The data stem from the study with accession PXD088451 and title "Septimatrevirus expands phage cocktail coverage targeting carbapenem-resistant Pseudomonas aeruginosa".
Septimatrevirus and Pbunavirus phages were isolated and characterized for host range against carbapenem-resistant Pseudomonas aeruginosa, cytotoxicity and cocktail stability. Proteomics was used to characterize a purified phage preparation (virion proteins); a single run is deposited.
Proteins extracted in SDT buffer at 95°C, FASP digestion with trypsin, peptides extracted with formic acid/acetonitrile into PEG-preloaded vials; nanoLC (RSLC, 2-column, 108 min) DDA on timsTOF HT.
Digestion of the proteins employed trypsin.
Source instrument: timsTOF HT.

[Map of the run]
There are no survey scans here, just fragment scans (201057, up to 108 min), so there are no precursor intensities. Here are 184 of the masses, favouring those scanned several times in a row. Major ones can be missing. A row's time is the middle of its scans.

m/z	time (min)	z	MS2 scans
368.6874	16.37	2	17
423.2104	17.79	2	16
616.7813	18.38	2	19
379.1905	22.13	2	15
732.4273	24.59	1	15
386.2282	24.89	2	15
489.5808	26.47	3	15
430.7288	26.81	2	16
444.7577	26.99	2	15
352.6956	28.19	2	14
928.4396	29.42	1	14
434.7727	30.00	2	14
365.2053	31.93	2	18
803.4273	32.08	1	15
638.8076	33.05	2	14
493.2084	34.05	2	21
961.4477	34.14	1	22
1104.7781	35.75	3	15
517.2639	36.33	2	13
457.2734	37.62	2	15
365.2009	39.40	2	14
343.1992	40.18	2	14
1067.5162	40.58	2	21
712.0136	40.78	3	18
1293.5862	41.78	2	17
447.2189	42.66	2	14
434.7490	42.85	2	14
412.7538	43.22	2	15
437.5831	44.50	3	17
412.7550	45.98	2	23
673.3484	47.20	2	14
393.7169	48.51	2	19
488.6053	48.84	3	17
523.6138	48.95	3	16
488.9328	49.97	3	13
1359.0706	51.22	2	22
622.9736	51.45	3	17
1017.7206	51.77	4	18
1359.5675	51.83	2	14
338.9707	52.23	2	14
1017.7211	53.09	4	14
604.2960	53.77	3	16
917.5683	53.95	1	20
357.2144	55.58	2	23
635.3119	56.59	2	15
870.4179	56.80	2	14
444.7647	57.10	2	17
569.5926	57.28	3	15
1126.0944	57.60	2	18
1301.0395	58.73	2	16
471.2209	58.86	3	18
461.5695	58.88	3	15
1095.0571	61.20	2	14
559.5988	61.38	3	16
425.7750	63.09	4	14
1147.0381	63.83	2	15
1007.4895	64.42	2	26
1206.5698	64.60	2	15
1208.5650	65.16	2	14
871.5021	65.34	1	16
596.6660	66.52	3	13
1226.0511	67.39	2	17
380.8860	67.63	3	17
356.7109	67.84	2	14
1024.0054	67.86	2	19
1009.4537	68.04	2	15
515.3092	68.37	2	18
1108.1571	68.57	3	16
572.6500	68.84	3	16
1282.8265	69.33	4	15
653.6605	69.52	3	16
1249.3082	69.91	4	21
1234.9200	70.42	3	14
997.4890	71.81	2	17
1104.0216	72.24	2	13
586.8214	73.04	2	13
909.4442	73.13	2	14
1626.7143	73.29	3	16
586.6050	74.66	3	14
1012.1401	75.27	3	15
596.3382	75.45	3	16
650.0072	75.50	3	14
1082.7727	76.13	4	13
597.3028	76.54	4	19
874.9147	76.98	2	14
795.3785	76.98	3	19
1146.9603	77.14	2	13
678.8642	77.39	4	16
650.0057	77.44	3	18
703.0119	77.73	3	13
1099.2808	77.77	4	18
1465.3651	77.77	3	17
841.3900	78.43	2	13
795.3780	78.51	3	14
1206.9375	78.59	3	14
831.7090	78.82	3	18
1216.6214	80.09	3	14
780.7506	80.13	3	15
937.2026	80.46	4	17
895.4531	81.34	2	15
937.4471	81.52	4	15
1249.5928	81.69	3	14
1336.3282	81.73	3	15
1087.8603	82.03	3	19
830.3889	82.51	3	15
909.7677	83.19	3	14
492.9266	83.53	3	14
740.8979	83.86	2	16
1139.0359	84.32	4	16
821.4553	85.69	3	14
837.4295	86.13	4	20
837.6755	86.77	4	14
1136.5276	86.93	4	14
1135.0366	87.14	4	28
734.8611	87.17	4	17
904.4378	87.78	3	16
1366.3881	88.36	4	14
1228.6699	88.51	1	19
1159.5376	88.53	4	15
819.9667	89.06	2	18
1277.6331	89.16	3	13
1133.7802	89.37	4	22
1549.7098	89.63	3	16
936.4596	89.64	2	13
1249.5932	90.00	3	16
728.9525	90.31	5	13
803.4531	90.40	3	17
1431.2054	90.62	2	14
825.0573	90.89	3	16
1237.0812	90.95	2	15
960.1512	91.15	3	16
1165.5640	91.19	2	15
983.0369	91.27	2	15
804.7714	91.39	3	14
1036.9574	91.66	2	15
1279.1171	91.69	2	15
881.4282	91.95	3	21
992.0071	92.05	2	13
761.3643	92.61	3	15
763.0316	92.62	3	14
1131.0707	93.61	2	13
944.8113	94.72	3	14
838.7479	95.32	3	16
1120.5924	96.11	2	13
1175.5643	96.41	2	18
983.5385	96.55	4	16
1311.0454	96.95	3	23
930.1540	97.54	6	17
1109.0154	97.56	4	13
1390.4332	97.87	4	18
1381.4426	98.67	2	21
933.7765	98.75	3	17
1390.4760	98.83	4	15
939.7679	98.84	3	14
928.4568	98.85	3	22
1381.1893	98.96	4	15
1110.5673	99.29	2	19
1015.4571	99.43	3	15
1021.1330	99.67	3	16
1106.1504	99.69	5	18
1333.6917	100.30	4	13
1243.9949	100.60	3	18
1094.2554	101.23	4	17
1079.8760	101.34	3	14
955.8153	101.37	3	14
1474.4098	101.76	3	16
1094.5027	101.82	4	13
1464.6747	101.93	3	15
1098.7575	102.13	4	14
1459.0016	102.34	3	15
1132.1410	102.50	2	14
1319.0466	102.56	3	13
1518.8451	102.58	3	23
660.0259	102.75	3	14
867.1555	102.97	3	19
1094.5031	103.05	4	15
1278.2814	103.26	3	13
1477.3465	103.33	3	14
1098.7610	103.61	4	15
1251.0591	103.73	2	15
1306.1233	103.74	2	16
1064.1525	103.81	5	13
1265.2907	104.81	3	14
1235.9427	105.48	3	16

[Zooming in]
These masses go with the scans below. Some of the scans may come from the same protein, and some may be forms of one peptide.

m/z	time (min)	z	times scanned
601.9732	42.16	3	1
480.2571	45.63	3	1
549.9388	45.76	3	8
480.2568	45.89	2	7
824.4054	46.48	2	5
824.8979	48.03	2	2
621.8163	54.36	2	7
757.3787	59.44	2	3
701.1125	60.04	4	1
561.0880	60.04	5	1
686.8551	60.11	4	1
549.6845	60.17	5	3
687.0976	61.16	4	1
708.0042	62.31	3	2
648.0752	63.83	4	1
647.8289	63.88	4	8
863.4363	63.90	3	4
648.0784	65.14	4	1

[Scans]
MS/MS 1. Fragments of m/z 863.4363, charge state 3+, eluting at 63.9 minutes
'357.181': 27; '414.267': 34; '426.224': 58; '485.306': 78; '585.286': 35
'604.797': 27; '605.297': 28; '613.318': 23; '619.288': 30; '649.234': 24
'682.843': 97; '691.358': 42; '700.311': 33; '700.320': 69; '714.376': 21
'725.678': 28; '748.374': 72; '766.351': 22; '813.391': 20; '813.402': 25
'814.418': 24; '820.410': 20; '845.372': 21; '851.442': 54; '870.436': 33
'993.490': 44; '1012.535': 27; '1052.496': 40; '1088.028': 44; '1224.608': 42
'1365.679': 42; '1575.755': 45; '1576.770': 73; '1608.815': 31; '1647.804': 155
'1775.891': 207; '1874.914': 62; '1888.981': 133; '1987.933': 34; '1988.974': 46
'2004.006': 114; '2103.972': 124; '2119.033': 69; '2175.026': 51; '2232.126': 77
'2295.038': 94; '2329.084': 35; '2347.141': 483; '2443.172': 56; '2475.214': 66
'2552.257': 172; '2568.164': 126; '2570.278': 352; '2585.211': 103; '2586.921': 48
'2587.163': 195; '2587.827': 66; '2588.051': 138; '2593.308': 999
Best candidate: LQDLDDIKAPDGVDIEHNDAPGLK
P(correct): 99%
Assignments:
'357.181': 27 b3; '414.267': 34 y4; '426.224': 58 y8²⁺; '485.306': 78 y5; '585.286': 35 b5
'604.797': 27 y11²⁺; '605.297': 28 y11²⁺ 13C; '613.318': 23 n/a; '619.288': 30 n/a; '649.234': 24 n/a
'682.843': 97 y13²⁺; '691.358': 42 n/a; '700.311': 33 b6; '700.320': 69 n/a; '714.376': 21 y7
'725.678': 28 n/a; '748.374': 72 b14²⁺; '766.351': 22 n/a; '813.391': 20 n/a; '813.402': 25 b7
'814.418': 24 n/a; '820.410': 20 n/a; '845.372': 21 n/a; '851.442': 54 y8; '870.436': 33 n/a
'993.490': 44 y19-H2O²⁺; '1012.535': 27 b9; '1052.496': 40 b19²⁺; '1088.028': 44 b20²⁺; '1224.608': 42 b11
'1365.679': 42 n/a; '1575.755': 45 n/a; '1576.770': 73 y15; '1608.815': 31 b15; '1647.804': 155 y16
'1775.891': 207 y17; '1874.914': 62 b17; '1888.981': 133 y18; '1987.933': 34 n/a; '1988.974': 46 b18
'2004.006': 114 y19; '2103.972': 124 b19; '2119.033': 69 y20; '2175.026': 51 b20; '2232.126': 77 y21
'2295.038': 94 n/a; '2329.084': 35 b22; '2347.141': 483 y22; '2443.172': 56 n/a; '2475.214': 66 y23
'2552.257': 172 n/a; '2568.164': 126 n/a; '2570.278': 352 n/a; '2585.211': 103 n/a; '2586.921': 48 n/a
'2587.163': 195 n/a; '2587.827': 66 n/a; '2588.051': 138 n/a; '2593.308': 999 n/a

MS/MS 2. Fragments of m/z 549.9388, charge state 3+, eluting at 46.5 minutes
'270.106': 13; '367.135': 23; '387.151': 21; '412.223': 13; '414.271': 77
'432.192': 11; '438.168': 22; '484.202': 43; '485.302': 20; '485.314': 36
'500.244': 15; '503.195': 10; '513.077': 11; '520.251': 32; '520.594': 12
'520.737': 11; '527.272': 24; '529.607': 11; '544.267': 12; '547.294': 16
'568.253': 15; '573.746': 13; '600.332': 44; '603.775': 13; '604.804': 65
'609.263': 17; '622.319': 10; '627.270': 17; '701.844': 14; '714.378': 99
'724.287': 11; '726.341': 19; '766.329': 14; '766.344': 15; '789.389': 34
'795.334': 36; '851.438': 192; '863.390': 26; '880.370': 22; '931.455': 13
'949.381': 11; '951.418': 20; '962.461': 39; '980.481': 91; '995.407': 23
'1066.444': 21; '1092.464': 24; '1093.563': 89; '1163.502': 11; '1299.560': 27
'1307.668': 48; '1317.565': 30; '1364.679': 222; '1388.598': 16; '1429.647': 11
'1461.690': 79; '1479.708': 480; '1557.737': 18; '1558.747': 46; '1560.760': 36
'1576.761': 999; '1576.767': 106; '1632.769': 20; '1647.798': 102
Compared with scan 1, this peptide measures about 940.49 Da lighter. Shared peaks include scan 1's y4, y5, y7, y8, y11²⁺ and y15. Shifted by that mass: that scan's b19 to 1163.502 (b11 here), b22 to 1388.598 (b14 here).
Best candidate: APDGVDIEHNDAPGLK
P(correct): 99%
Assignments:
'270.106': 13 n/a; '367.135': 23 internal HND; '387.151': 21 internal DGVD; '412.223': 13 n/a; '414.271': 77 y4
'432.192': 11 n/a; '438.168': 22 n/a; '484.202': 43 internal PDGVD; '485.302': 20 n/a; '485.314': 36 y5
'500.244': 15 n/a; '503.195': 10 n/a; '513.077': 11 n/a; '520.251': 32 n/a; '520.594': 12 n/a
'520.737': 11 n/a; '527.272': 24 n/a; '529.607': 11 n/a; '544.267': 12 prec-NH3³⁺; '547.294': 16 y10²⁺
'568.253': 15 n/a; '573.746': 13 b11-NH3²⁺; '600.332': 44 y6; '603.775': 13 n/a; '604.804': 65 y11²⁺
'609.263': 17 b12-NH3²⁺; '622.319': 10 n/a; '627.270': 17 n/a; '701.844': 14 n/a; '714.378': 99 y7
'724.287': 11 n/a; '726.341': 19 n/a; '766.329': 14 n/a; '766.344': 15 n/a; '789.389': 34 n/a
'795.334': 36 n/a; '851.438': 192 y8; '863.390': 26 n/a; '880.370': 22 n/a; '931.455': 13 n/a
'949.381': 11 n/a; '951.418': 20 n/a; '962.461': 39 y9-H2O; '980.481': 91 y9; '995.407': 23 n/a
'1066.444': 21 n/a; '1092.464': 24 n/a; '1093.563': 89 y10; '1163.502': 11 b11; '1299.560': 27 n/a
'1307.668': 48 y12; '1317.565': 30 n/a; '1364.679': 222 y13; '1388.598': 16 b14; '1429.647': 11 n/a
'1461.690': 79 y14-H2O; '1479.708': 480 y14; '1557.737': 18 n/a; '1558.747': 46 y15-H2O; '1560.760': 36 n/a
'1576.761': 999 y15; '1576.767': 106 n/a; '1632.769': 20 n/a; '1647.798': 102 prec

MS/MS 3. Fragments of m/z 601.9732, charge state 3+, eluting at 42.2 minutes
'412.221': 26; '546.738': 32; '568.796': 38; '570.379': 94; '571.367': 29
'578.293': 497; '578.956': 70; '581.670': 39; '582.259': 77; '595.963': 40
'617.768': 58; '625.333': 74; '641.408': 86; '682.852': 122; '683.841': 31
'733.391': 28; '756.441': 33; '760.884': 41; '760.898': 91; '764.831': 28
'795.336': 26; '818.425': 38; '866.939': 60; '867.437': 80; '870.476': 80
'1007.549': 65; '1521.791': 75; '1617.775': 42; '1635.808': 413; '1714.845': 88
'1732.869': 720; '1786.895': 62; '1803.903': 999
Against scan 2, this peptide measures about 156.10 Da heavier. Shifted by that mass: scan 2's y4 to 570.379 (y5 here), y5 to 641.408 (y6 here), y6 to 756.441 (y7 here), y7 to 870.476 (y8 here), y8 to 1007.549 (y9 here).
Best candidate: APDGVDIEHNDAPGLKR
P(correct): 99%
Assignments:
'412.221': 26 n/a; '546.738': 32 n/a; '568.796': 38 y10²⁺; '570.379': 94 y5; '571.367': 29 n/a
'578.293': 497 y16³⁺; '578.956': 70 n/a; '581.670': 39 n/a; '582.259': 77 b11²⁺; '595.963': 40 prec-H2O³⁺
'617.768': 58 b12²⁺; '625.333': 74 y11²⁺; '641.408': 86 y6; '682.852': 122 y12²⁺; '683.841': 31 n/a
'733.391': 28 n/a; '756.441': 33 y7; '760.884': 41 n/a; '760.898': 91 y14²⁺; '764.831': 28 n/a
'795.336': 26 n/a; '818.425': 38 n/a; '866.939': 60 y16²⁺; '867.437': 80 y16²⁺ 13C; '870.476': 80 y8
'1007.549': 65 y9; '1521.791': 75 n/a; '1617.775': 42 y15-H2O; '1635.808': 413 y15; '1714.845': 88 y16-H2O
'1732.869': 720 y16; '1786.895': 62 n/a; '1803.903': 999 prec

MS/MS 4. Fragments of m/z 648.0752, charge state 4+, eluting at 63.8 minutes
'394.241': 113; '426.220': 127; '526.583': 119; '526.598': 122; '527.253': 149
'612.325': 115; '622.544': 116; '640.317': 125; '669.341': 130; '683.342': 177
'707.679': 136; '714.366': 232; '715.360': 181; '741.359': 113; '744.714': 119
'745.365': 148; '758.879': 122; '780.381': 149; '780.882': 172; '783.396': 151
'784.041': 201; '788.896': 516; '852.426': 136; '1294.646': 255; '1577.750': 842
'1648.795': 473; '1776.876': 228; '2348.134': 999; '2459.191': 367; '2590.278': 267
Against scan 1, this peptide measures about 0.98 Da heavier. Moved by the same mass, divided by the ion's charge: that scan's y7 to 715.360, y8 to 852.426, y13²⁺ to 683.342, y15 to 1577.750, y16 to 1648.795.
Best candidate: LQDLDDIKAPDGVDIEHN(deam)DAPGLK
P(correct): 80%
Assignments:
'394.241': 113 n/a; '426.220': 127 n/a; '526.583': 119 y15³⁺; '526.598': 122 n/a; '527.253': 149 n/a
'612.325': 115 n/a; '622.544': 116 n/a; '640.317': 125 n/a; '669.341': 130 n/a; '683.342': 177 y13²⁺
'707.679': 136 n/a; '714.366': 232 n/a; '715.360': 181 y7; '741.359': 113 n/a; '744.714': 119 n/a
'745.365': 148 n/a; '758.879': 122 n/a; '780.381': 149 y15-H2O²⁺; '780.882': 172 y15-H2O²⁺ 13C; '783.396': 151 n/a
'784.041': 201 n/a; '788.896': 516 n/a; '852.426': 136 y8; '1294.646': 255 n/a; '1577.750': 842 y15
'1648.795': 473 y16; '1776.876': 228 y17; '2348.134': 999 y22; '2459.191': 367 y23-NH3; '2590.278': 267 n/a

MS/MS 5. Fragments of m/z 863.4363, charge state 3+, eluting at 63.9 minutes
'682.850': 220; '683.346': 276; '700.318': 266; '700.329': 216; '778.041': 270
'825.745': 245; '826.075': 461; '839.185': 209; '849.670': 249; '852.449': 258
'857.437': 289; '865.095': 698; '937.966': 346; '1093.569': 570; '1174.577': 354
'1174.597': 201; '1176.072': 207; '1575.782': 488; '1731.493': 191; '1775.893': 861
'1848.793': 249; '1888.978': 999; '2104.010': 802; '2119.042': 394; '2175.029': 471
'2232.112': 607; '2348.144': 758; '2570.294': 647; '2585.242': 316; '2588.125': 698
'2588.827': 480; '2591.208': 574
Same precursor as scan 1 and at about the same time. Shared peaks include that scan's b6, b19, b20, y13²⁺, y17, y18, y20 and y21.
Best candidate: LQDLDDIKAPDGVDIEHNDAPGLK
P(correct): 90%
Assignments:
'682.850': 220 y13²⁺; '683.346': 276 y13²⁺ 13C; '700.318': 266 b6; '700.329': 216 n/a; '778.041': 270 n/a
'825.745': 245 y23³⁺; '826.075': 461 y23³⁺ 13C; '839.185': 209 n/a; '849.670': 249 n/a; '852.449': 258 n/a
'857.437': 289 prec-H2O³⁺; '865.095': 698 n/a; '937.966': 346 b17²⁺; '1093.569': 570 y10; '1174.577': 354 n/a
'1174.597': 201 n/a; '1176.072': 207 n/a; '1575.782': 488 n/a; '1731.493': 191 n/a; '1775.893': 861 y17
'1848.793': 249 n/a; '1888.978': 999 y18; '2104.010': 802 b19; '2119.042': 394 y20; '2175.029': 471 b20
'2232.112': 607 y21; '2348.144': 758 n/a; '2570.294': 647 n/a; '2585.242': 316 n/a; '2588.125': 698 n/a
'2588.827': 480 n/a; '2591.208': 574 n/a

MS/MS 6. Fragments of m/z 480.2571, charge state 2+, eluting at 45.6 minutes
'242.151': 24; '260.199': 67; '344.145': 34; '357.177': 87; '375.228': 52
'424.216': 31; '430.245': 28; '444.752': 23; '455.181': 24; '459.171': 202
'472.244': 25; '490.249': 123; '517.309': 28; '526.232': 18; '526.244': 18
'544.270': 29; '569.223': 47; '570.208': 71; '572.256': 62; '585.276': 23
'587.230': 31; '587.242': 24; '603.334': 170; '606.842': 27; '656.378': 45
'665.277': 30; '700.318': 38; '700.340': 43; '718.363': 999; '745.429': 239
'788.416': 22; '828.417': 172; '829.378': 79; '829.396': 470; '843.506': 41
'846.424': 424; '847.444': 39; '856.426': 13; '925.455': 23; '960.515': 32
Compared with scan 1, this peptide measures about 1628.79 Da lighter. The peaks in common include that scan's b3, b5 and b6. Shifted by that mass: scan 1's y18 to 260.199 (y2 here), y19 to 375.228 (y3 here), y20 to 490.249 (y4 here), y21 to 603.334 (y5 here), y22 to 718.363 (y6 here).
Best candidate: LQDLDDIK
P(correct): 99%
Assignments:
'242.151': 24 b2; '260.199': 67 y2; '344.145': 34 internal DLD; '357.177': 87 b3; '375.228': 52 y3
'424.216': 31 n/a; '430.245': 28 n/a; '444.752': 23 n/a; '455.181': 24 n/a; '459.171': 202 internal DLDD
'472.244': 25 y4-H2O; '490.249': 123 y4; '517.309': 28 n/a; '526.232': 18 n/a; '526.244': 18 n/a
'544.270': 29 n/a; '569.223': 47 n/a; '570.208': 71 n/a; '572.256': 62 n/a; '585.276': 23 b5
'587.230': 31 n/a; '587.242': 24 n/a; '603.334': 170 y5; '606.842': 27 n/a; '656.378': 45 n/a
'665.277': 30 n/a; '700.318': 38 b6; '700.340': 43 y6-H2O; '718.363': 999 y6; '745.429': 239 n/a
'788.416': 22 n/a; '828.417': 172 y7-H2O; '829.378': 79 n/a; '829.396': 470 y7-NH3; '843.506': 41 n/a
'846.424': 424 y7; '847.444': 39 n/a; '856.426': 13 n/a; '925.455': 23 n/a; '960.515': 32 n/a

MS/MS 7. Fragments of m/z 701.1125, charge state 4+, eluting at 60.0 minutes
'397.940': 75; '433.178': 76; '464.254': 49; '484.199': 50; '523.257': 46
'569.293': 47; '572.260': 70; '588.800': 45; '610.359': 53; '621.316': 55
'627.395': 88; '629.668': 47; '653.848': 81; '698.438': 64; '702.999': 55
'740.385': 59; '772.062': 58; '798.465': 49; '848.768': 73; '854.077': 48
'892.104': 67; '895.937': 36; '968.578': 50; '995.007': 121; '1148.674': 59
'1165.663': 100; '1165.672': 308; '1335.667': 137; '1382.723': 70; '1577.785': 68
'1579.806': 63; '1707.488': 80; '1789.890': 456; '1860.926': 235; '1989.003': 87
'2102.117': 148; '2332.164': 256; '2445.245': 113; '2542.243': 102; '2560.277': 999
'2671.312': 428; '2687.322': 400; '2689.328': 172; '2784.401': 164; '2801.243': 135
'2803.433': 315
Relative to scan 1, this peptide measures about 213.13 Da heavier. Moved by the same mass: scan 1's y4 to 627.395 (y5 here), y5 to 698.438 (y6 here), y15 to 1789.890 (y16 here), y16 to 1860.926 (y17 here), y17 to 1989.003 (y18 here).
Best candidate: LQDLDDIKAPDGVDIEHNDAPGLK(cam)R
P(correct): 70%
Assignments:
'397.940': 75 n/a; '433.178': 76 n/a; '464.254': 49 y8²⁺; '484.199': 50 n/a; '523.257': 46 n/a
'569.293': 47 n/a; '572.260': 70 n/a; '588.800': 45 y10-NH3²⁺; '610.359': 53 n/a; '621.316': 55 n/a
'627.395': 88 y5; '629.668': 47 n/a; '653.848': 81 y11²⁺; '698.438': 64 y6; '702.999': 55 n/a
'740.385': 59 n/a; '772.062': 58 n/a; '798.465': 49 n/a; '848.768': 73 n/a; '854.077': 48 n/a
'892.104': 67 n/a; '895.937': 36 n/a; '968.578': 50 n/a; '995.007': 121 y18²⁺; '1148.674': 59 n/a
'1165.663': 100 n/a; '1165.672': 308 n/a; '1335.667': 137 y24-H2O²⁺; '1382.723': 70 n/a; '1577.785': 68 n/a
'1579.806': 63 n/a; '1707.488': 80 n/a; '1789.890': 456 y16; '1860.926': 235 y17; '1989.003': 87 y18
'2102.117': 148 y19; '2332.164': 256 y21; '2445.245': 113 y22; '2542.243': 102 y23-H2O; '2560.277': 999 y23
'2671.312': 428 y24-NH3; '2687.322': 400 n/a; '2689.328': 172 n/a; '2784.401': 164 n/a; '2801.243': 135 n/a
'2803.433': 315 n/a

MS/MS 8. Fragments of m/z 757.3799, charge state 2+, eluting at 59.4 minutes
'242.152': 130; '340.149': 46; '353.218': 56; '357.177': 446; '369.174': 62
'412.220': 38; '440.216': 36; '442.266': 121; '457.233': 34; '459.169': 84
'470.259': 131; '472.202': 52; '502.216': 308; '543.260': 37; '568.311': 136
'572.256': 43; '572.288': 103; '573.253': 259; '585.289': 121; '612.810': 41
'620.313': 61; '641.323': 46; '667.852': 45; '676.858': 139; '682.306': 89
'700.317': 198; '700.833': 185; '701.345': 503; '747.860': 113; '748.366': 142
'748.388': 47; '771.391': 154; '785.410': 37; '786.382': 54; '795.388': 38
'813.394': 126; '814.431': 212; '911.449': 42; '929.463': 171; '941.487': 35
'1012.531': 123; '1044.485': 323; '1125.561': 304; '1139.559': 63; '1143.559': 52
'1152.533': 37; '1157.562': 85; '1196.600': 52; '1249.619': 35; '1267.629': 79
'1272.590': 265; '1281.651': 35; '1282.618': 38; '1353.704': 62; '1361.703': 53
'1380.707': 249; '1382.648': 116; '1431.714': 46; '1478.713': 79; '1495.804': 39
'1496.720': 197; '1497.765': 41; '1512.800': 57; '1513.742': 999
Relative to scan 6, this peptide measures about 554.25 Da heavier. The peaks in common include that scan's b2, b3, b5 and b6. Moved by the same mass: that scan's y2 to 814.431 (y8 here), y3 to 929.463 (y9 here), y4 to 1044.485 (y10 here), y5 to 1157.562 (y11 here), y6 to 1272.590 (y12 here).
Best candidate: LQDLDDIKAPDGVD
P(correct): 99%
Assignments:
'242.152': 130 b2; '340.149': 46 b3-NH3; '353.218': 56 n/a; '357.177': 446 b3; '369.174': 62 n/a
'412.220': 38 internal KAPD; '440.216': 36 n/a; '442.266': 121 a4; '457.233': 34 internal LDDI; '459.169': 84 n/a
'470.259': 131 b4; '472.202': 52 internal QDLD; '502.216': 308 y5; '543.260': 37 n/a; '568.311': 136 n/a
'572.256': 43 n/a; '572.288': 103 n/a; '573.253': 259 y6; '585.289': 121 b5; '612.810': 41 b11²⁺
'620.313': 61 n/a; '641.323': 46 b12²⁺; '667.852': 45 n/a; '676.858': 139 n/a; '682.306': 89 b6-H2O
'700.317': 198 b6; '700.833': 185 y13²⁺; '701.345': 503 y7; '747.860': 113 n/a; '748.366': 142 prec-H2O²⁺
'748.388': 47 n/a; '771.391': 154 n/a; '785.410': 37 a7; '786.382': 54 n/a; '795.388': 38 b7-H2O
'813.394': 126 b7; '814.431': 212 y8; '911.449': 42 y9-H2O; '929.463': 171 y9; '941.487': 35 b8
'1012.531': 123 b9; '1044.485': 323 y10; '1125.561': 304 n/a; '1139.559': 63 y11-H2O; '1143.559': 52 n/a
'1152.533': 37 n/a; '1157.562': 85 y11; '1196.600': 52 n/a; '1249.619': 35 n/a; '1267.629': 79 n/a
'1272.590': 265 y12; '1281.651': 35 b12; '1282.618': 38 n/a; '1353.704': 62 n/a; '1361.703': 53 n/a
'1380.707': 249 b13; '1382.648': 116 y13-H2O; '1431.714': 46 n/a; '1478.713': 79 n/a; '1495.804': 39 n/a
'1496.720': 197 n/a; '1497.765': 41 n/a; '1512.800': 57 n/a; '1513.742': 999 prec

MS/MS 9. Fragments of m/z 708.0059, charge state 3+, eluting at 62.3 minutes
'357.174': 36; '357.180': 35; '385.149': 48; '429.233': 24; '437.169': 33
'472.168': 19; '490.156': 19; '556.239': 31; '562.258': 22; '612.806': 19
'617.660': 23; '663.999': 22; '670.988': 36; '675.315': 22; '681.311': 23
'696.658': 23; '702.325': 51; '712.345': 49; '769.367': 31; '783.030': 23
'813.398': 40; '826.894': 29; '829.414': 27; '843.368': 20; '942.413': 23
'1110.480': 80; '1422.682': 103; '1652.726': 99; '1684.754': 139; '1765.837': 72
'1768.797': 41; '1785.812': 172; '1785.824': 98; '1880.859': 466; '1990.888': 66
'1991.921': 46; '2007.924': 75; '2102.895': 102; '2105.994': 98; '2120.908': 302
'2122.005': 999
Relative to scan 1, the neutral mass is about 466.29 Da lighter. Shared peaks include scan 1's b3 and b7. Shifted by that mass: that scan's y8 to 385.149 (y3 here), y15 to 1110.480 (y10 here), y18 to 1422.682 (y13 here), y20 to 1652.726 (y15 here), y21 to 1765.837 (y16 here).
Best candidate: LQDLDDIKAPDGVDIEHND
P(correct): 99%
Assignments:
'357.174': 36 b3; '357.180': 35 internal QDL; '385.149': 48 y3; '429.233': 24 n/a; '437.169': 33 n/a
'472.168': 19 n/a; '490.156': 19 n/a; '556.239': 31 n/a; '562.258': 22 n/a; '612.806': 19 b11²⁺
'617.660': 23 n/a; '663.999': 22 n/a; '670.988': 36 n/a; '675.315': 22 n/a; '681.311': 23 n/a
'696.658': 23 n/a; '702.325': 51 prec-NH3³⁺; '712.345': 49 n/a; '769.367': 31 y14²⁺; '783.030': 23 n/a
'813.398': 40 b7; '826.894': 29 n/a; '829.414': 27 n/a; '843.368': 20 n/a; '942.413': 23 n/a
'1110.480': 80 y10; '1422.682': 103 y13; '1652.726': 99 y15; '1684.754': 139 n/a; '1765.837': 72 y16
'1768.797': 41 n/a; '1785.812': 172 n/a; '1785.824': 98 n/a; '1880.859': 466 y17; '1990.888': 66 y18-H2O
'1991.921': 46 y18-NH3; '2007.924': 75 n/a; '2102.895': 102 n/a; '2105.994': 98 n/a; '2120.908': 302 n/a
'2122.005': 999 prec

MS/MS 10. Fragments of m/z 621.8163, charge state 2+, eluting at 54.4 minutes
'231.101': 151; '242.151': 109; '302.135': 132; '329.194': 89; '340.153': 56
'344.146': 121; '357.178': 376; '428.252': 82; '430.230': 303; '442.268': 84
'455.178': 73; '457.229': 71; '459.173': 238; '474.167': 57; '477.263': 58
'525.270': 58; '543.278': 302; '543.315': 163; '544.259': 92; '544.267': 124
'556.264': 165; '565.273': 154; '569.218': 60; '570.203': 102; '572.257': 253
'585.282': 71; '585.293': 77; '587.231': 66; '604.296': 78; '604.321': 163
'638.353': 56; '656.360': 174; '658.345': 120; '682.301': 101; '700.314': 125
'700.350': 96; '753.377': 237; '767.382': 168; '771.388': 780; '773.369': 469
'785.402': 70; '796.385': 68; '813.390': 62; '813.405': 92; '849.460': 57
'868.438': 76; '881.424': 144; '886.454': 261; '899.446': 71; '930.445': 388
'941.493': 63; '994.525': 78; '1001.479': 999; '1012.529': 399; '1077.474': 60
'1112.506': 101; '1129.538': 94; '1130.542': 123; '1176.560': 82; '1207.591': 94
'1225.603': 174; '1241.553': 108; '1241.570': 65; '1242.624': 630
Compared with scan 8, the neutral mass is about 271.13 Da lighter. Shared peaks include that scan's b2, b3, b5, b6, b7, b8 and b9. Shifted by that mass: scan 8's y8 to 543.315 (y5 here), y9 to 658.345 (y6 here), y10 to 773.369 (y7 here), y11 to 886.454 (y8 here), y12 to 1001.479 (y9 here).
Best candidate: LQDLDDIKAPD
P(correct): 99%
Assignments:
'231.101': 151 n/a; '242.151': 109 b2; '302.135': 132 y3; '329.194': 89 n/a; '340.153': 56 b3-NH3
'344.146': 121 internal DLD; '357.178': 376 b3; '428.252': 82 internal DIKA; '430.230': 303 y4; '442.268': 84 n/a
'455.178': 73 n/a; '457.229': 71 internal LDDI; '459.173': 238 internal DLDD; '474.167': 57 n/a; '477.263': 58 n/a
'525.270': 58 n/a; '543.278': 302 n/a; '543.315': 163 y5; '544.259': 92 n/a; '544.267': 124 n/a
'556.264': 165 y10-H2O²⁺; '565.273': 154 y10²⁺; '569.218': 60 n/a; '570.203': 102 n/a; '572.257': 253 n/a
'585.282': 71 n/a; '585.293': 77 b5; '587.231': 66 n/a; '604.296': 78 n/a; '604.321': 163 n/a
'638.353': 56 n/a; '656.360': 174 n/a; '658.345': 120 y6; '682.301': 101 b6-H2O; '700.314': 125 b6
'700.350': 96 n/a; '753.377': 237 n/a; '767.382': 168 n/a; '771.388': 780 n/a; '773.369': 469 y7
'785.402': 70 a7; '796.385': 68 n/a; '813.390': 62 n/a; '813.405': 92 b7; '849.460': 57 n/a
'868.438': 76 y8-H2O; '881.424': 144 n/a; '886.454': 261 y8; '899.446': 71 n/a; '930.445': 388 n/a
'941.493': 63 b8; '994.525': 78 b9-H2O; '1001.479': 999 y9; '1012.529': 399 b9; '1077.474': 60 n/a
'1112.506': 101 y10-NH3; '1129.538': 94 y10; '1130.542': 123 y10 13C; '1176.560': 82 n/a; '1207.591': 94 n/a
'1225.603': 174 n/a; '1241.553': 108 n/a; '1241.570': 65 n/a; '1242.624': 630 prec

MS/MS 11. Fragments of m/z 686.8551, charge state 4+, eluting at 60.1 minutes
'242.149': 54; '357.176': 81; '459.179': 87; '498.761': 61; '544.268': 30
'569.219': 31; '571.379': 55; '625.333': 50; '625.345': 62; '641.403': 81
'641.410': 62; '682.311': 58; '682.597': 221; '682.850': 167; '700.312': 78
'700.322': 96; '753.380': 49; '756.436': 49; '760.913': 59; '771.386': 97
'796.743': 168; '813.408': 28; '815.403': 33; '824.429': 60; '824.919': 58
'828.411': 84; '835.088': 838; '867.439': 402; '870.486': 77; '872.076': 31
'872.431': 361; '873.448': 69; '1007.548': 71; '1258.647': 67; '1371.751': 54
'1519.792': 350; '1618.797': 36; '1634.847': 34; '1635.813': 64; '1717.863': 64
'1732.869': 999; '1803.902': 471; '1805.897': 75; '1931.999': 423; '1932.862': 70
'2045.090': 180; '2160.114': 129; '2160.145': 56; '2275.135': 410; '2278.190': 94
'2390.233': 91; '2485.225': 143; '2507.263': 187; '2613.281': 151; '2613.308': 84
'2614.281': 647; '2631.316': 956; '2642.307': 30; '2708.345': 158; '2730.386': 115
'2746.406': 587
Relative to scan 1, the neutral mass is about 156.10 Da heavier. Recurring here: that scan's b3, b6 and b7. Shifted by that mass, divided by the ion's charge: that scan's y5 to 641.410 (y6 here), y7 to 870.486 (y8 here), y8 to 1007.548 (y9 here), y11²⁺ to 682.850 (y12²⁺ here), y15 to 1732.869 (y16 here).
Best candidate: LQDLDDIKAPDGVDIEHNDAPGLKR
P(correct): 99%
Assignments:
'242.149': 54 b2; '357.176': 81 b3; '459.179': 87 n/a; '498.761': 61 n/a; '544.268': 30 n/a
'569.219': 31 n/a; '571.379': 55 n/a; '625.333': 50 y11²⁺; '625.345': 62 n/a; '641.403': 81 n/a
'641.410': 62 y6; '682.311': 58 b6-H2O; '682.597': 221 prec-NH3⁴⁺; '682.850': 167 y12²⁺; '700.312': 78 b6
'700.322': 96 n/a; '753.380': 49 n/a; '756.436': 49 y7; '760.913': 59 n/a; '771.386': 97 n/a
'796.743': 168 y22³⁺; '813.408': 28 b7; '815.403': 33 n/a; '824.429': 60 n/a; '824.919': 58 n/a
'828.411': 84 n/a; '835.088': 838 y23³⁺; '867.439': 402 n/a; '870.486': 77 y8; '872.076': 31 n/a
'872.431': 361 n/a; '873.448': 69 n/a; '1007.548': 71 y9; '1258.647': 67 n/a; '1371.751': 54 n/a
'1519.792': 350 n/a; '1618.797': 36 y15-NH3; '1634.847': 34 n/a; '1635.813': 64 y15; '1717.863': 64 n/a
'1732.869': 999 y16; '1803.902': 471 y17; '1805.897': 75 n/a; '1931.999': 423 y18; '1932.862': 70 n/a
'2045.090': 180 y19; '2160.114': 129 y20; '2160.145': 56 n/a; '2275.135': 410 y21; '2278.190': 94 n/a
'2390.233': 91 n/a; '2485.225': 143 y23-H2O; '2507.263': 187 n/a; '2613.281': 151 y24-H2O; '2613.308': 84 n/a
'2614.281': 647 y24-NH3; '2631.316': 956 y24; '2642.307': 30 n/a; '2708.345': 158 n/a; '2730.386': 115 n/a
'2746.406': 587 n/a

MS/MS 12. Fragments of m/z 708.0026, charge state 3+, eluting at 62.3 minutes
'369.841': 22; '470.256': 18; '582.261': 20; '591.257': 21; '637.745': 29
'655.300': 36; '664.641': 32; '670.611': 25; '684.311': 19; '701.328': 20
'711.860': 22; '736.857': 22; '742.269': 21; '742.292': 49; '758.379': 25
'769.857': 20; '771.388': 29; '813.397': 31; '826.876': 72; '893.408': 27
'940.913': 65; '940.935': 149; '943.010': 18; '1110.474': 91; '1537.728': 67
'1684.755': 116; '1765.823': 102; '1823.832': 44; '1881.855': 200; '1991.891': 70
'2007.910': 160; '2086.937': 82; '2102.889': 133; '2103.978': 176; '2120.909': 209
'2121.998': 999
The same precursor as scan 9 and at about the same time. Recurring here: scan 9's b7, y10 and y16.
Best candidate: LQDLDDIKAPDGVDIEHND
P(correct): 99%
Assignments:
'369.841': 22 n/a; '470.256': 18 b4; '582.261': 20 y11-H2O²⁺; '591.257': 21 y11²⁺; '637.745': 29 n/a
'655.300': 36 y12²⁺; '664.641': 32 n/a; '670.611': 25 n/a; '684.311': 19 n/a; '701.328': 20 n/a
'711.860': 22 y13²⁺; '736.857': 22 n/a; '742.269': 21 n/a; '742.292': 49 y6; '758.379': 25 n/a
'769.857': 20 n/a; '771.388': 29 n/a; '813.397': 31 b7; '826.876': 72 y15²⁺; '893.408': 27 n/a
'940.913': 65 n/a; '940.935': 149 y17²⁺; '943.010': 18 n/a; '1110.474': 91 y10; '1537.728': 67 y14
'1684.755': 116 n/a; '1765.823': 102 y16; '1823.832': 44 n/a; '1881.855': 200 n/a; '1991.891': 70 y18-NH3
'2007.910': 160 n/a; '2086.937': 82 n/a; '2102.889': 133 n/a; '2103.978': 176 n/a; '2120.909': 209 n/a
'2121.998': 999 prec

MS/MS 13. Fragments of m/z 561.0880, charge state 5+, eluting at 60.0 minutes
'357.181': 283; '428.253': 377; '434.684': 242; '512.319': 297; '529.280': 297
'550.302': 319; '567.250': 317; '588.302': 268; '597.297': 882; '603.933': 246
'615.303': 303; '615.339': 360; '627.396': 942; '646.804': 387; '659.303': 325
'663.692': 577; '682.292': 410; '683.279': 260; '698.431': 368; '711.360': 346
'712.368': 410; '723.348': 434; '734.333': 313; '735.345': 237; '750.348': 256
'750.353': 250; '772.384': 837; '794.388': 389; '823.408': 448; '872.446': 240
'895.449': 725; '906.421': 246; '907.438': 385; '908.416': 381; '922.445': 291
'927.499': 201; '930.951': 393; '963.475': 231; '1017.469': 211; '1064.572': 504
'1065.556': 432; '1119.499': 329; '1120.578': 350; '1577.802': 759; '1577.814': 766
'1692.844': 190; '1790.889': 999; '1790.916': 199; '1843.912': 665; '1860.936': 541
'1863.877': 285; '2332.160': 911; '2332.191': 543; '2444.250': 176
Relative to scan 11, this peptide measures about 57.01 Da heavier. The peaks in common include that scan's b3. Moved by the same mass, divided by the ion's charge: that scan's y6 to 698.431, y8 to 927.499, y9 to 1064.572, y12²⁺ to 711.360, y15 to 1692.844.
Best candidate: LQDLDDIKAPDGVDIEHNDAPGLK(cam)R
P(correct): 70%
Assignments:
'357.181': 283 b3; '428.253': 377 internal DIKA; '434.684': 242 n/a; '512.319': 297 n/a; '529.280': 297 n/a
'550.302': 319 n/a; '567.250': 317 n/a; '588.302': 268 y10-H2O²⁺; '597.297': 882 y10²⁺; '603.933': 246 n/a
'615.303': 303 n/a; '615.339': 360 n/a; '627.396': 942 y5; '646.804': 387 n/a; '659.303': 325 n/a
'663.692': 577 n/a; '682.292': 410 b6-H2O; '683.279': 260 b6-NH3; '698.431': 368 y6; '711.360': 346 y12²⁺
'712.368': 410 n/a; '723.348': 434 n/a; '734.333': 313 n/a; '735.345': 237 n/a; '750.348': 256 n/a
'750.353': 250 n/a; '772.384': 837 n/a; '794.388': 389 n/a; '823.408': 448 n/a; '872.446': 240 n/a
'895.449': 725 y16²⁺; '906.421': 246 n/a; '907.438': 385 n/a; '908.416': 381 n/a; '922.445': 291 y17-NH3²⁺
'927.499': 201 y8; '930.951': 393 y17²⁺; '963.475': 231 n/a; '1017.469': 211 n/a; '1064.572': 504 y9
'1065.556': 432 n/a; '1119.499': 329 n/a; '1120.578': 350 n/a; '1577.802': 759 y14; '1577.814': 766 n/a
'1692.844': 190 y15; '1790.889': 999 n/a; '1790.916': 199 n/a; '1843.912': 665 y17-NH3; '1860.936': 541 y17
'1863.877': 285 n/a; '2332.160': 911 y21; '2332.191': 543 n/a; '2444.250': 176 n/a

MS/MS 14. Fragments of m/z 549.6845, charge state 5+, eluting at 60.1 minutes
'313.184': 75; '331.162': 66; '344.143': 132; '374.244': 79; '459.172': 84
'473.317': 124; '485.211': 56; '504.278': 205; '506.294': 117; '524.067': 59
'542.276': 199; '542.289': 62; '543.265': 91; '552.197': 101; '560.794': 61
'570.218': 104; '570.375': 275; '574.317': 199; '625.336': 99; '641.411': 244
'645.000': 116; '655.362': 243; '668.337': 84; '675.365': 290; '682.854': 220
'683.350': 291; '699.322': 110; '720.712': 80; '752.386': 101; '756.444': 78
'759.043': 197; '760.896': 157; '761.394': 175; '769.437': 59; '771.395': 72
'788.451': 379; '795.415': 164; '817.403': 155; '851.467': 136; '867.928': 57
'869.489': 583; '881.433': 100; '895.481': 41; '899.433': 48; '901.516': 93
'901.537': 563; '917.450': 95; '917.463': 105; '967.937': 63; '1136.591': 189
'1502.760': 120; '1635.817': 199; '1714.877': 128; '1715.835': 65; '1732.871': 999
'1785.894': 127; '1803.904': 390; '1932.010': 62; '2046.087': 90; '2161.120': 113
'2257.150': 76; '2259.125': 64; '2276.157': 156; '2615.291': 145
The same neutral mass as scan 11, in a different charge state and at about the same time. Recurring here: scan 11's y6, y7, y11²⁺, y12²⁺, y15, y16, y17 and y18.
Best candidate: LQDLDDIKAPDGVDIEHNDAPGLKR
P(correct): 99%
Assignments:
'313.184': 75 n/a; '331.162': 66 n/a; '344.143': 132 n/a; '374.244': 79 n/a; '459.172': 84 internal DLDD
'473.317': 124 y4; '485.211': 56 n/a; '504.278': 205 y9²⁺; '506.294': 117 n/a; '524.067': 59 n/a
'542.276': 199 n/a; '542.289': 62 n/a; '543.265': 91 n/a; '552.197': 101 n/a; '560.794': 61 n/a
'570.218': 104 n/a; '570.375': 275 y5; '574.317': 199 n/a; '625.336': 99 y11²⁺; '641.411': 244 y6
'645.000': 116 n/a; '655.362': 243 n/a; '668.337': 84 n/a; '675.365': 290 n/a; '682.854': 220 y12²⁺
'683.350': 291 y12²⁺ 13C; '699.322': 110 n/a; '720.712': 80 y20³⁺; '752.386': 101 y14-NH3²⁺; '756.444': 78 y7
'759.043': 197 y21³⁺; '760.896': 157 y14²⁺; '761.394': 175 y14²⁺ 13C; '769.437': 59 n/a; '771.395': 72 n/a
'788.451': 379 n/a; '795.415': 164 n/a; '817.403': 155 n/a; '851.467': 136 n/a; '867.928': 57 n/a
'869.489': 583 n/a; '881.433': 100 n/a; '895.481': 41 n/a; '899.433': 48 n/a; '901.516': 93 n/a
'901.537': 563 n/a; '917.450': 95 n/a; '917.463': 105 n/a; '967.937': 63 n/a; '1136.591': 189 y10
'1502.760': 120 y14-H2O; '1635.817': 199 y15; '1714.877': 128 y16-H2O; '1715.835': 65 y16-NH3; '1732.871': 999 y16
'1785.894': 127 y17-H2O; '1803.904': 390 y17; '1932.010': 62 y18; '2046.087': 90 n/a; '2161.120': 113 n/a
'2257.150': 76 y21-H2O; '2259.125': 64 n/a; '2276.157': 156 n/a; '2615.291': 145 n/a

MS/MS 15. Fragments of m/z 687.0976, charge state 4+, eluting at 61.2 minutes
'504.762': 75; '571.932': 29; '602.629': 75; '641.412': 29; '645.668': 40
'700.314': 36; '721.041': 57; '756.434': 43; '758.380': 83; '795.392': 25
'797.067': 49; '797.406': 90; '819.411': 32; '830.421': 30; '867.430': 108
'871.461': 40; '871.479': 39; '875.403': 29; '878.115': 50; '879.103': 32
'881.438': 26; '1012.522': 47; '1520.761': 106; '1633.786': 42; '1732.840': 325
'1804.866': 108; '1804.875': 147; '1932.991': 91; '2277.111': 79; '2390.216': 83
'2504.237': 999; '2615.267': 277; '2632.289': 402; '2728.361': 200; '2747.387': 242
Compared with scan 11, the neutral mass is about 0.97 Da heavier. Shared peaks include scan 11's b6, y6 and y7. Shifted by that mass, divided by the ion's charge: that scan's y8 to 871.461, y17 to 1804.875, y18 to 1932.991, y22³⁺ to 797.067, y24 to 2632.289.
Best candidate: LQDLDDIKAPDGVDIEHN(deam)DAPGLKR
P(correct): 99%
Assignments:
'504.762': 75 y9²⁺; '571.932': 29 n/a; '602.629': 75 n/a; '641.412': 29 y6; '645.668': 40 n/a
'700.314': 36 b6; '721.041': 57 y20³⁺; '756.434': 43 y7; '758.380': 83 n/a; '795.392': 25 b7-H2O
'797.067': 49 y22³⁺; '797.406': 90 y22³⁺ 13C; '819.411': 32 n/a; '830.421': 30 n/a; '867.430': 108 y16²⁺
'871.461': 40 y8; '871.479': 39 n/a; '875.403': 29 n/a; '878.115': 50 y24³⁺; '879.103': 32 n/a
'881.438': 26 n/a; '1012.522': 47 b9; '1520.761': 106 n/a; '1633.786': 42 n/a; '1732.840': 325 n/a
'1804.866': 108 n/a; '1804.875': 147 y17; '1932.991': 91 y18; '2277.111': 79 n/a; '2390.216': 83 n/a
'2504.237': 999 y23; '2615.267': 277 y24-NH3; '2632.289': 402 y24; '2728.361': 200 n/a; '2747.387': 242 n/a

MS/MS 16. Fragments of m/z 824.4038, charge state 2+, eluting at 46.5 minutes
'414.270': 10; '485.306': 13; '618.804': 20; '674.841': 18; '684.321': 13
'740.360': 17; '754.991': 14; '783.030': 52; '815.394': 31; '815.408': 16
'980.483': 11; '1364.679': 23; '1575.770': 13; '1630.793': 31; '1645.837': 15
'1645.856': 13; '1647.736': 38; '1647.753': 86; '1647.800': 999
The same neutral mass as scan 2, in a different charge state and at about the same time. Recurring here: that scan's y4, y5, y9 and y13.
Best candidate: APDGVDIEHNDAPGLK
P(correct): 90%
Assignments:
'414.270': 10 y4; '485.306': 13 y5; '618.804': 20 n/a; '674.841': 18 n/a; '684.321': 13 n/a
'740.360': 17 y14²⁺; '754.991': 14 n/a; '783.030': 52 n/a; '815.394': 31 prec-H2O²⁺; '815.408': 16 n/a
'980.483': 11 y9; '1364.679': 23 y13; '1575.770': 13 n/a; '1630.793': 31 n/a; '1645.837': 15 n/a
'1645.856': 13 n/a; '1647.736': 38 n/a; '1647.753': 86 n/a; '1647.800': 999 prec

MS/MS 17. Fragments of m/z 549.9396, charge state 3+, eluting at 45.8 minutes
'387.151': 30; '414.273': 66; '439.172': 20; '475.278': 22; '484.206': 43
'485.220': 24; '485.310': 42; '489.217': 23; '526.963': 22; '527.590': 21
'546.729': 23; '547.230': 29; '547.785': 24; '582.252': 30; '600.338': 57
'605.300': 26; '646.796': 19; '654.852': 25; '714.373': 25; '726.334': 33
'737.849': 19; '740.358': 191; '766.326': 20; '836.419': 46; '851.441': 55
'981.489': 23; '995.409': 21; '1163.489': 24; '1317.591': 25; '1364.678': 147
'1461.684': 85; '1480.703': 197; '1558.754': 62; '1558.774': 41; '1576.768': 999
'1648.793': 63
The same precursor as scan 2. The peaks in common include that scan's b11, y4, y5, y6, y7, y8, y13 and y15.
Best candidate: APDGVDIEHNDAPGLK
P(correct): 99%
Assignments:
'387.151': 30 internal DGVD; '414.273': 66 y4; '439.172': 20 n/a; '475.278': 22 n/a; '484.206': 43 internal PDGVD
'485.220': 24 n/a; '485.310': 42 y5; '489.217': 23 n/a; '526.963': 22 n/a; '527.590': 21 n/a
'546.729': 23 n/a; '547.230': 29 n/a; '547.785': 24 n/a; '582.252': 30 b11²⁺; '600.338': 57 y6
'605.300': 26 n/a; '646.796': 19 n/a; '654.852': 25 n/a; '714.373': 25 y7; '726.334': 33 n/a
'737.849': 19 n/a; '740.358': 191 y14²⁺; '766.326': 20 n/a; '836.419': 46 n/a; '851.441': 55 y8
'981.489': 23 n/a; '995.409': 21 n/a; '1163.489': 24 b11; '1317.591': 25 n/a; '1364.678': 147 y13
'1461.684': 85 y14-H2O; '1480.703': 197 n/a; '1558.754': 62 y15-H2O; '1558.774': 41 n/a; '1576.768': 999 y15
'1648.793': 63 n/a

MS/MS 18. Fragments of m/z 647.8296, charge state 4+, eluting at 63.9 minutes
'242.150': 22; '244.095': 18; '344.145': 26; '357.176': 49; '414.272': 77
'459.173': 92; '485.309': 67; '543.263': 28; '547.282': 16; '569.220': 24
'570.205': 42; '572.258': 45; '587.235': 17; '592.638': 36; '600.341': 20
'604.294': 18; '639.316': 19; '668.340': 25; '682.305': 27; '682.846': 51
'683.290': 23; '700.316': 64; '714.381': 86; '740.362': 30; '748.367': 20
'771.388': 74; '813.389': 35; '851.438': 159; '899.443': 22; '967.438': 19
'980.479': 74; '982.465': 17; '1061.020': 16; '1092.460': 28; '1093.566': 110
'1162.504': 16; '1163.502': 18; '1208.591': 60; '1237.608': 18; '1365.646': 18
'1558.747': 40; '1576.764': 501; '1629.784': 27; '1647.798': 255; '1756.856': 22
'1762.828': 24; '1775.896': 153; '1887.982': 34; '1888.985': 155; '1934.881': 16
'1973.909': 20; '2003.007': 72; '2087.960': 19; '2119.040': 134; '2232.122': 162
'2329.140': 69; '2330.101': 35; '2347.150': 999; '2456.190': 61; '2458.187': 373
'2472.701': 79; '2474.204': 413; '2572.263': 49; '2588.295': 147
Same neutral mass as scan 1, in a different charge state and at about the same time. Shared peaks include scan 1's y13²⁺, y15, y16, y17, y18, y20, y21 and y22.
Best candidate: LQDLDDIKAPDGVDIEHNDAPGLK
P(correct): 99%
Assignments:
'242.150': 22 b2; '244.095': 18 internal QD; '344.145': 26 internal DLD; '357.176': 49 b3; '414.272': 77 y4
'459.173': 92 internal DLDD; '485.309': 67 y5; '543.263': 28 n/a; '547.282': 16 y10²⁺; '569.220': 24 n/a
'570.205': 42 n/a; '572.258': 45 n/a; '587.235': 17 n/a; '592.638': 36 y17³⁺; '600.341': 20 y6
'604.294': 18 b11-NH3²⁺; '639.316': 19 n/a; '668.340': 25 n/a; '682.305': 27 b6-H2O; '682.846': 51 y13²⁺
'683.290': 23 b6-NH3; '700.316': 64 b6; '714.381': 86 y7; '740.362': 30 y14²⁺; '748.367': 20 b14²⁺
'771.388': 74 n/a; '813.389': 35 b7; '851.438': 159 y8; '899.443': 22 n/a; '967.438': 19 n/a
'980.479': 74 y9; '982.465': 17 n/a; '1061.020': 16 n/a; '1092.460': 28 n/a; '1093.566': 110 y10
'1162.504': 16 n/a; '1163.502': 18 n/a; '1208.591': 60 y11; '1237.608': 18 n/a; '1365.646': 18 n/a
'1558.747': 40 y15-H2O; '1576.764': 501 y15; '1629.784': 27 y16-H2O; '1647.798': 255 y16; '1756.856': 22 n/a
'1762.828': 24 n/a; '1775.896': 153 y17; '1887.982': 34 n/a; '1888.985': 155 y18; '1934.881': 16 n/a
'1973.909': 20 n/a; '2003.007': 72 n/a; '2087.960': 19 n/a; '2119.040': 134 y20; '2232.122': 162 y21
'2329.140': 69 n/a; '2330.101': 35 y22-NH3; '2347.150': 999 y22; '2456.190': 61 n/a; '2458.187': 373 y23-NH3
'2472.701': 79 n/a; '2474.204': 413 n/a; '2572.263': 49 n/a; '2588.295': 147 prec

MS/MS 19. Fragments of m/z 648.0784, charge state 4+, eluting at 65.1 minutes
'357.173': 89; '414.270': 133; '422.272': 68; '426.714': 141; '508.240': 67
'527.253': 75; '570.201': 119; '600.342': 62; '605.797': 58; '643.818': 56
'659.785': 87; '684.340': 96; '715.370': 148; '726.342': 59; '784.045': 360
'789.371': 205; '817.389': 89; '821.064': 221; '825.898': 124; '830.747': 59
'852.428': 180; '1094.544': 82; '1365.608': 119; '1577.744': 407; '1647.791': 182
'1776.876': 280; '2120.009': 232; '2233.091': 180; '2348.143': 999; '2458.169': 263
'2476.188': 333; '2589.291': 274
Against scan 18, this peptide measures about 1.00 Da heavier. Shared peaks include scan 18's b3, y4 and y6. Shifted by that mass: that scan's y7 to 715.370, y8 to 852.428, y10 to 1094.544, y15 to 1577.744, y17 to 1776.876.
Best candidate: LQDLDDIKAPDGVDIEHN(deam)DAPGLK
P(correct): 90%
Assignments:
'357.173': 89 b3; '414.270': 133 y4; '422.272': 68 n/a; '426.714': 141 y8²⁺; '508.240': 67 n/a
'527.253': 75 n/a; '570.201': 119 n/a; '600.342': 62 y6; '605.797': 58 n/a; '643.818': 56 prec-NH3⁴⁺
'659.785': 87 n/a; '684.340': 96 n/a; '715.370': 148 y7; '726.342': 59 n/a; '784.045': 360 n/a
'789.371': 205 y15²⁺; '817.389': 89 n/a; '821.064': 221 n/a; '825.898': 124 n/a; '830.747': 59 n/a
'852.428': 180 y8; '1094.544': 82 y10; '1365.608': 119 n/a; '1577.744': 407 y15; '1647.791': 182 n/a
'1776.876': 280 y17; '2120.009': 232 y20; '2233.091': 180 y21; '2348.143': 999 y22; '2458.169': 263 y23-H2O
'2476.188': 333 y23; '2589.291': 274 n/a

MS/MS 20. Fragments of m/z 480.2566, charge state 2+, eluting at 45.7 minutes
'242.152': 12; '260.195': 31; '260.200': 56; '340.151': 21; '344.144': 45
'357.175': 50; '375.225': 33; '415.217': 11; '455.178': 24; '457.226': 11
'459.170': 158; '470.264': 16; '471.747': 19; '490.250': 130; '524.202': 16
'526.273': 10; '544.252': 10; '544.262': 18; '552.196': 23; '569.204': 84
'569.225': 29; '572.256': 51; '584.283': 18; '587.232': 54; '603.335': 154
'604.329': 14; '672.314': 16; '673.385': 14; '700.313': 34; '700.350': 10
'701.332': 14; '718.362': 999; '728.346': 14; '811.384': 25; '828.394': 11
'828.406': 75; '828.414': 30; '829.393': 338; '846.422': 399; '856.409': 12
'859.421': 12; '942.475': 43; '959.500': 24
The same precursor as scan 6 and at about the same time. The peaks in common include scan 6's b3, b6, y2, y3, y4, y5, y6 and y7.
Best candidate: LQDLDDIK
P(correct): 99%
Assignments:
'242.152': 12 b2; '260.195': 31 y2; '260.200': 56 n/a; '340.151': 21 b3-NH3; '344.144': 45 internal DLD
'357.175': 50 b3; '375.225': 33 y3; '415.217': 11 n/a; '455.178': 24 n/a; '457.226': 11 n/a
'459.170': 158 internal DLDD; '470.264': 16 b4; '471.747': 19 prec-NH3²⁺; '490.250': 130 y4; '524.202': 16 n/a
'526.273': 10 n/a; '544.252': 10 n/a; '544.262': 18 n/a; '552.196': 23 n/a; '569.204': 84 n/a
'569.225': 29 n/a; '572.256': 51 n/a; '584.283': 18 n/a; '587.232': 54 n/a; '603.335': 154 y5
'604.329': 14 n/a; '672.314': 16 n/a; '673.385': 14 n/a; '700.313': 34 b6; '700.350': 10 y6-H2O
'701.332': 14 y6-NH3; '718.362': 999 y6; '728.346': 14 n/a; '811.384': 25 n/a; '828.394': 11 n/a
'828.406': 75 y7-H2O; '828.414': 30 n/a; '829.393': 338 y7-NH3; '846.422': 399 y7; '856.409': 12 n/a
'859.421': 12 n/a; '942.475': 43 n/a; '959.500': 24 prec

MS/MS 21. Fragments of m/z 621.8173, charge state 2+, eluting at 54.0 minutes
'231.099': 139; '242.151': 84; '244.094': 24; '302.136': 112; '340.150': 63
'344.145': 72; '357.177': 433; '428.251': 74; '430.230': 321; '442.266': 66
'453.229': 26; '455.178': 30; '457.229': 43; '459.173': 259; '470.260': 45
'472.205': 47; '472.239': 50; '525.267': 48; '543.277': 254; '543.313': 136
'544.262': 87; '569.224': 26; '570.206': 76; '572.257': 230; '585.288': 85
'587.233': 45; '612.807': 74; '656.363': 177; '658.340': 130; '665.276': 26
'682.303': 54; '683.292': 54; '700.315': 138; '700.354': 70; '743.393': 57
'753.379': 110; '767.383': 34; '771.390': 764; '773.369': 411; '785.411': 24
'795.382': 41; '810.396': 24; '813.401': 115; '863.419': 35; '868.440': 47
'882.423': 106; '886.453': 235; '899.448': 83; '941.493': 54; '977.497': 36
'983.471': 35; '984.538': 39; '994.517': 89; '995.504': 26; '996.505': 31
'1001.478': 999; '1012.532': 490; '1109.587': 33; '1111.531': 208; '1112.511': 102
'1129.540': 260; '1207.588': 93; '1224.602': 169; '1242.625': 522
Same precursor as scan 10 and at about the same time. Recurring here: that scan's y3, y4, y5, y6, y7, y8, y9 and y10.
Best candidate: LQDLDDIKAPD
P(correct): 99%
Assignments:
'231.099': 139 y2; '242.151': 84 b2; '244.094': 24 internal QD; '302.136': 112 y3; '340.150': 63 b3-NH3
'344.145': 72 internal DLD; '357.177': 433 b3; '428.251': 74 internal DIKA; '430.230': 321 y4; '442.266': 66 a4
'453.229': 26 n/a; '455.178': 30 n/a; '457.229': 43 internal LDDI; '459.173': 259 internal DLDD; '470.260': 45 b4
'472.205': 47 internal QDLD; '472.239': 50 internal DDIK; '525.267': 48 n/a; '543.277': 254 n/a; '543.313': 136 y5
'544.262': 87 n/a; '569.224': 26 n/a; '570.206': 76 n/a; '572.257': 230 n/a; '585.288': 85 b5
'587.233': 45 n/a; '612.807': 74 prec-H2O²⁺; '656.363': 177 n/a; '658.340': 130 y6; '665.276': 26 n/a
'682.303': 54 b6-H2O; '683.292': 54 b6-NH3; '700.315': 138 b6; '700.354': 70 n/a; '743.393': 57 n/a
'753.379': 110 n/a; '767.383': 34 n/a; '771.390': 764 n/a; '773.369': 411 y7; '785.411': 24 n/a
'795.382': 41 b7-H2O; '810.396': 24 n/a; '813.401': 115 b7; '863.419': 35 n/a; '868.440': 47 y8-H2O
'882.423': 106 n/a; '886.453': 235 y8; '899.448': 83 n/a; '941.493': 54 b8; '977.497': 36 n/a
'983.471': 35 y9-H2O; '984.538': 39 a9; '994.517': 89 b9-H2O; '995.504': 26 b9-NH3; '996.505': 31 b9-NH3 13C
'1001.478': 999 y9; '1012.532': 490 b9; '1109.587': 33 b10; '1111.531': 208 y10-H2O; '1112.511': 102 y10-NH3
'1129.540': 260 y10; '1207.588': 93 n/a; '1224.602': 169 n/a; '1242.625': 522 prec

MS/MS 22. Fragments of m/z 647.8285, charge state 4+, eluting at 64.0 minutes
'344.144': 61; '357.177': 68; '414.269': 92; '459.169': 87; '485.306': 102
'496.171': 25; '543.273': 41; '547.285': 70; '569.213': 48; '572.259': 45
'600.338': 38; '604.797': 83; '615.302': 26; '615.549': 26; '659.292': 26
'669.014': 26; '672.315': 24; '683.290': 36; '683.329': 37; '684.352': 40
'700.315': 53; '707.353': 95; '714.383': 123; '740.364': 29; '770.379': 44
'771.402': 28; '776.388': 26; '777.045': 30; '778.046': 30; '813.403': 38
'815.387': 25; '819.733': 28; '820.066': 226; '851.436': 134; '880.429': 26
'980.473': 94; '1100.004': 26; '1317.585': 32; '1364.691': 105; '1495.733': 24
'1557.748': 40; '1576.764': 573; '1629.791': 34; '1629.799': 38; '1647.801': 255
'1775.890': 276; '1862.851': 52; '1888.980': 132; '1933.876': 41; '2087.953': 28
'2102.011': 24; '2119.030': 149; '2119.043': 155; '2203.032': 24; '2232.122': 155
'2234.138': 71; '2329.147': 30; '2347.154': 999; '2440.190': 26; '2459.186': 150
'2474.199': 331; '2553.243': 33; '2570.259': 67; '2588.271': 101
The same neutral mass as scan 1, at another charge and at about the same time. The peaks in common include scan 1's y11²⁺, y15, y16, y17, y18, y20, y21 and y22.
Best candidate: LQDLDDIKAPDGVDIEHNDAPGLK
P(correct): 99%
Assignments:
'344.144': 61 internal DLD; '357.177': 68 b3; '414.269': 92 y4; '459.169': 87 internal DLDD; '485.306': 102 y5
'496.171': 25 n/a; '543.273': 41 n/a; '547.285': 70 y10²⁺; '569.213': 48 n/a; '572.259': 45 n/a
'600.338': 38 y6; '604.797': 83 y11²⁺; '615.302': 26 n/a; '615.549': 26 n/a; '659.292': 26 n/a
'669.014': 26 n/a; '672.315': 24 n/a; '683.290': 36 b6-NH3; '683.329': 37 n/a; '684.352': 40 n/a
'700.315': 53 b6; '707.353': 95 n/a; '714.383': 123 y7; '740.364': 29 y14²⁺; '770.379': 44 n/a
'771.402': 28 n/a; '776.388': 26 n/a; '777.045': 30 b22³⁺; '778.046': 30 n/a; '813.403': 38 b7
'815.387': 25 y16-H2O²⁺; '819.733': 28 n/a; '820.066': 226 n/a; '851.436': 134 y8; '880.429': 26 n/a
'980.473': 94 y9; '1100.004': 26 n/a; '1317.585': 32 n/a; '1364.691': 105 y13; '1495.733': 24 b14
'1557.748': 40 n/a; '1576.764': 573 y15; '1629.791': 34 y16-H2O; '1629.799': 38 n/a; '1647.801': 255 y16
'1775.890': 276 y17; '1862.851': 52 n/a; '1888.980': 132 y18; '1933.876': 41 n/a; '2087.953': 28 n/a
'2102.011': 24 y20-NH3; '2119.030': 149 y20; '2119.043': 155 n/a; '2203.032': 24 n/a; '2232.122': 155 y21
'2234.138': 71 n/a; '2329.147': 30 y22-H2O; '2347.154': 999 y22; '2440.190': 26 n/a; '2459.186': 150 n/a
'2474.199': 331 n/a; '2553.243': 33 n/a; '2570.259': 67 n/a; '2588.271': 101 n/a

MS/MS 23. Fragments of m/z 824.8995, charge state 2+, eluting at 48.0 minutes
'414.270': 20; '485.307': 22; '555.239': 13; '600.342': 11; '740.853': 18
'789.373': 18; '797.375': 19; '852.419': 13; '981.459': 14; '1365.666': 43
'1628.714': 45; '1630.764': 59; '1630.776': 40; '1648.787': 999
Against scan 17, the neutral mass is about 0.99 Da heavier. Shared peaks include that scan's y4, y5 and y6. Shifted by that mass, divided by the ion's charge: scan 17's y8 to 852.419, y13 to 1365.666, y14²⁺ to 740.853.
Best candidate: APDGVDIEHN(deam)DAPGLK
P(correct): 90%
Assignments:
'414.270': 20 y4; '485.307': 22 y5; '555.239': 13 b6; '600.342': 11 y6; '740.853': 18 y14²⁺
'789.373': 18 y15²⁺; '797.375': 19 b8; '852.419': 13 y8; '981.459': 14 y9; '1365.666': 43 y13
'1628.714': 45 n/a; '1630.764': 59 n/a; '1630.776': 40 n/a; '1648.787': 999 prec

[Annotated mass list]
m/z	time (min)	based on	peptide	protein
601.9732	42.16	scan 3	APDGVDIEHNDAPGLKR	Uncharacterized protein (A0A6M4B9T0)
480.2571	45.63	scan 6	LQDLDDIK	Uncharacterized protein (A0A6M4B9T0)
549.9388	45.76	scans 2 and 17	APDGVDIEHNDAPGLK	Uncharacterized protein (A0A6M4B9T0)
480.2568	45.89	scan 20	LQDLDDIK	Uncharacterized protein (A0A6M4B9T0)
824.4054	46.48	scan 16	APDGVDIEHNDAPGLK	Uncharacterized protein (A0A6M4B9T0)
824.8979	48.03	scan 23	APDGVDIEHN(deam)DAPGLK	Uncharacterized protein (A0A6M4B9T0)
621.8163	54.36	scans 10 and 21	LQDLDDIKAPD	Uncharacterized protein (A0A6M4B9T0)
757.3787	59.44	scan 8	LQDLDDIKAPDGVD	Uncharacterized protein (A0A6M4B9T0)
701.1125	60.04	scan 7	LQDLDDIKAPDGVDIEHNDAPGLK(cam)R (uncertain)	Uncharacterized protein (A0A6M4B9T0), if the peptide is right
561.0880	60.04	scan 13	LQDLDDIKAPDGVDIEHNDAPGLK(cam)R (uncertain)	Uncharacterized protein (A0A6M4B9T0), if the peptide is right
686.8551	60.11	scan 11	LQDLDDIKAPDGVDIEHNDAPGLKR	Uncharacterized protein (A0A6M4B9T0)
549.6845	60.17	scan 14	LQDLDDIKAPDGVDIEHNDAPGLKR	Uncharacterized protein (A0A6M4B9T0)
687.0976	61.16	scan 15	LQDLDDIKAPDGVDIEHN(deam)DAPGLKR	Uncharacterized protein (A0A6M4B9T0)
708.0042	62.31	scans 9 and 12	LQDLDDIKAPDGVDIEHND	Uncharacterized protein (A0A6M4B9T0)
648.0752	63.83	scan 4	LQDLDDIKAPDGVDIEHN(deam)DAPGLK (uncertain)	Uncharacterized protein (A0A6M4B9T0), if the peptide is right
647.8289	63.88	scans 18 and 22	LQDLDDIKAPDGVDIEHNDAPGLK	Uncharacterized protein (A0A6M4B9T0)
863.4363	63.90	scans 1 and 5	LQDLDDIKAPDGVDIEHNDAPGLK	Uncharacterized protein (A0A6M4B9T0)
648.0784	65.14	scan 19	LQDLDDIKAPDGVDIEHN(deam)DAPGLK	Uncharacterized protein (A0A6M4B9T0)

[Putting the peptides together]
- Scans 1, 2, 3, 5, 6, 8, 9, 10, 11, 12, 14, 15, 16, 17, 18, 19, 20, 21, 22 and 23: 8 peptides of Uncharacterized protein (A0A6M4B9T0, Pseudomonas phage Epa15). These scans cover residues 582-606 of its 765 residues. Scans 4, 7 and 13 may belong here too.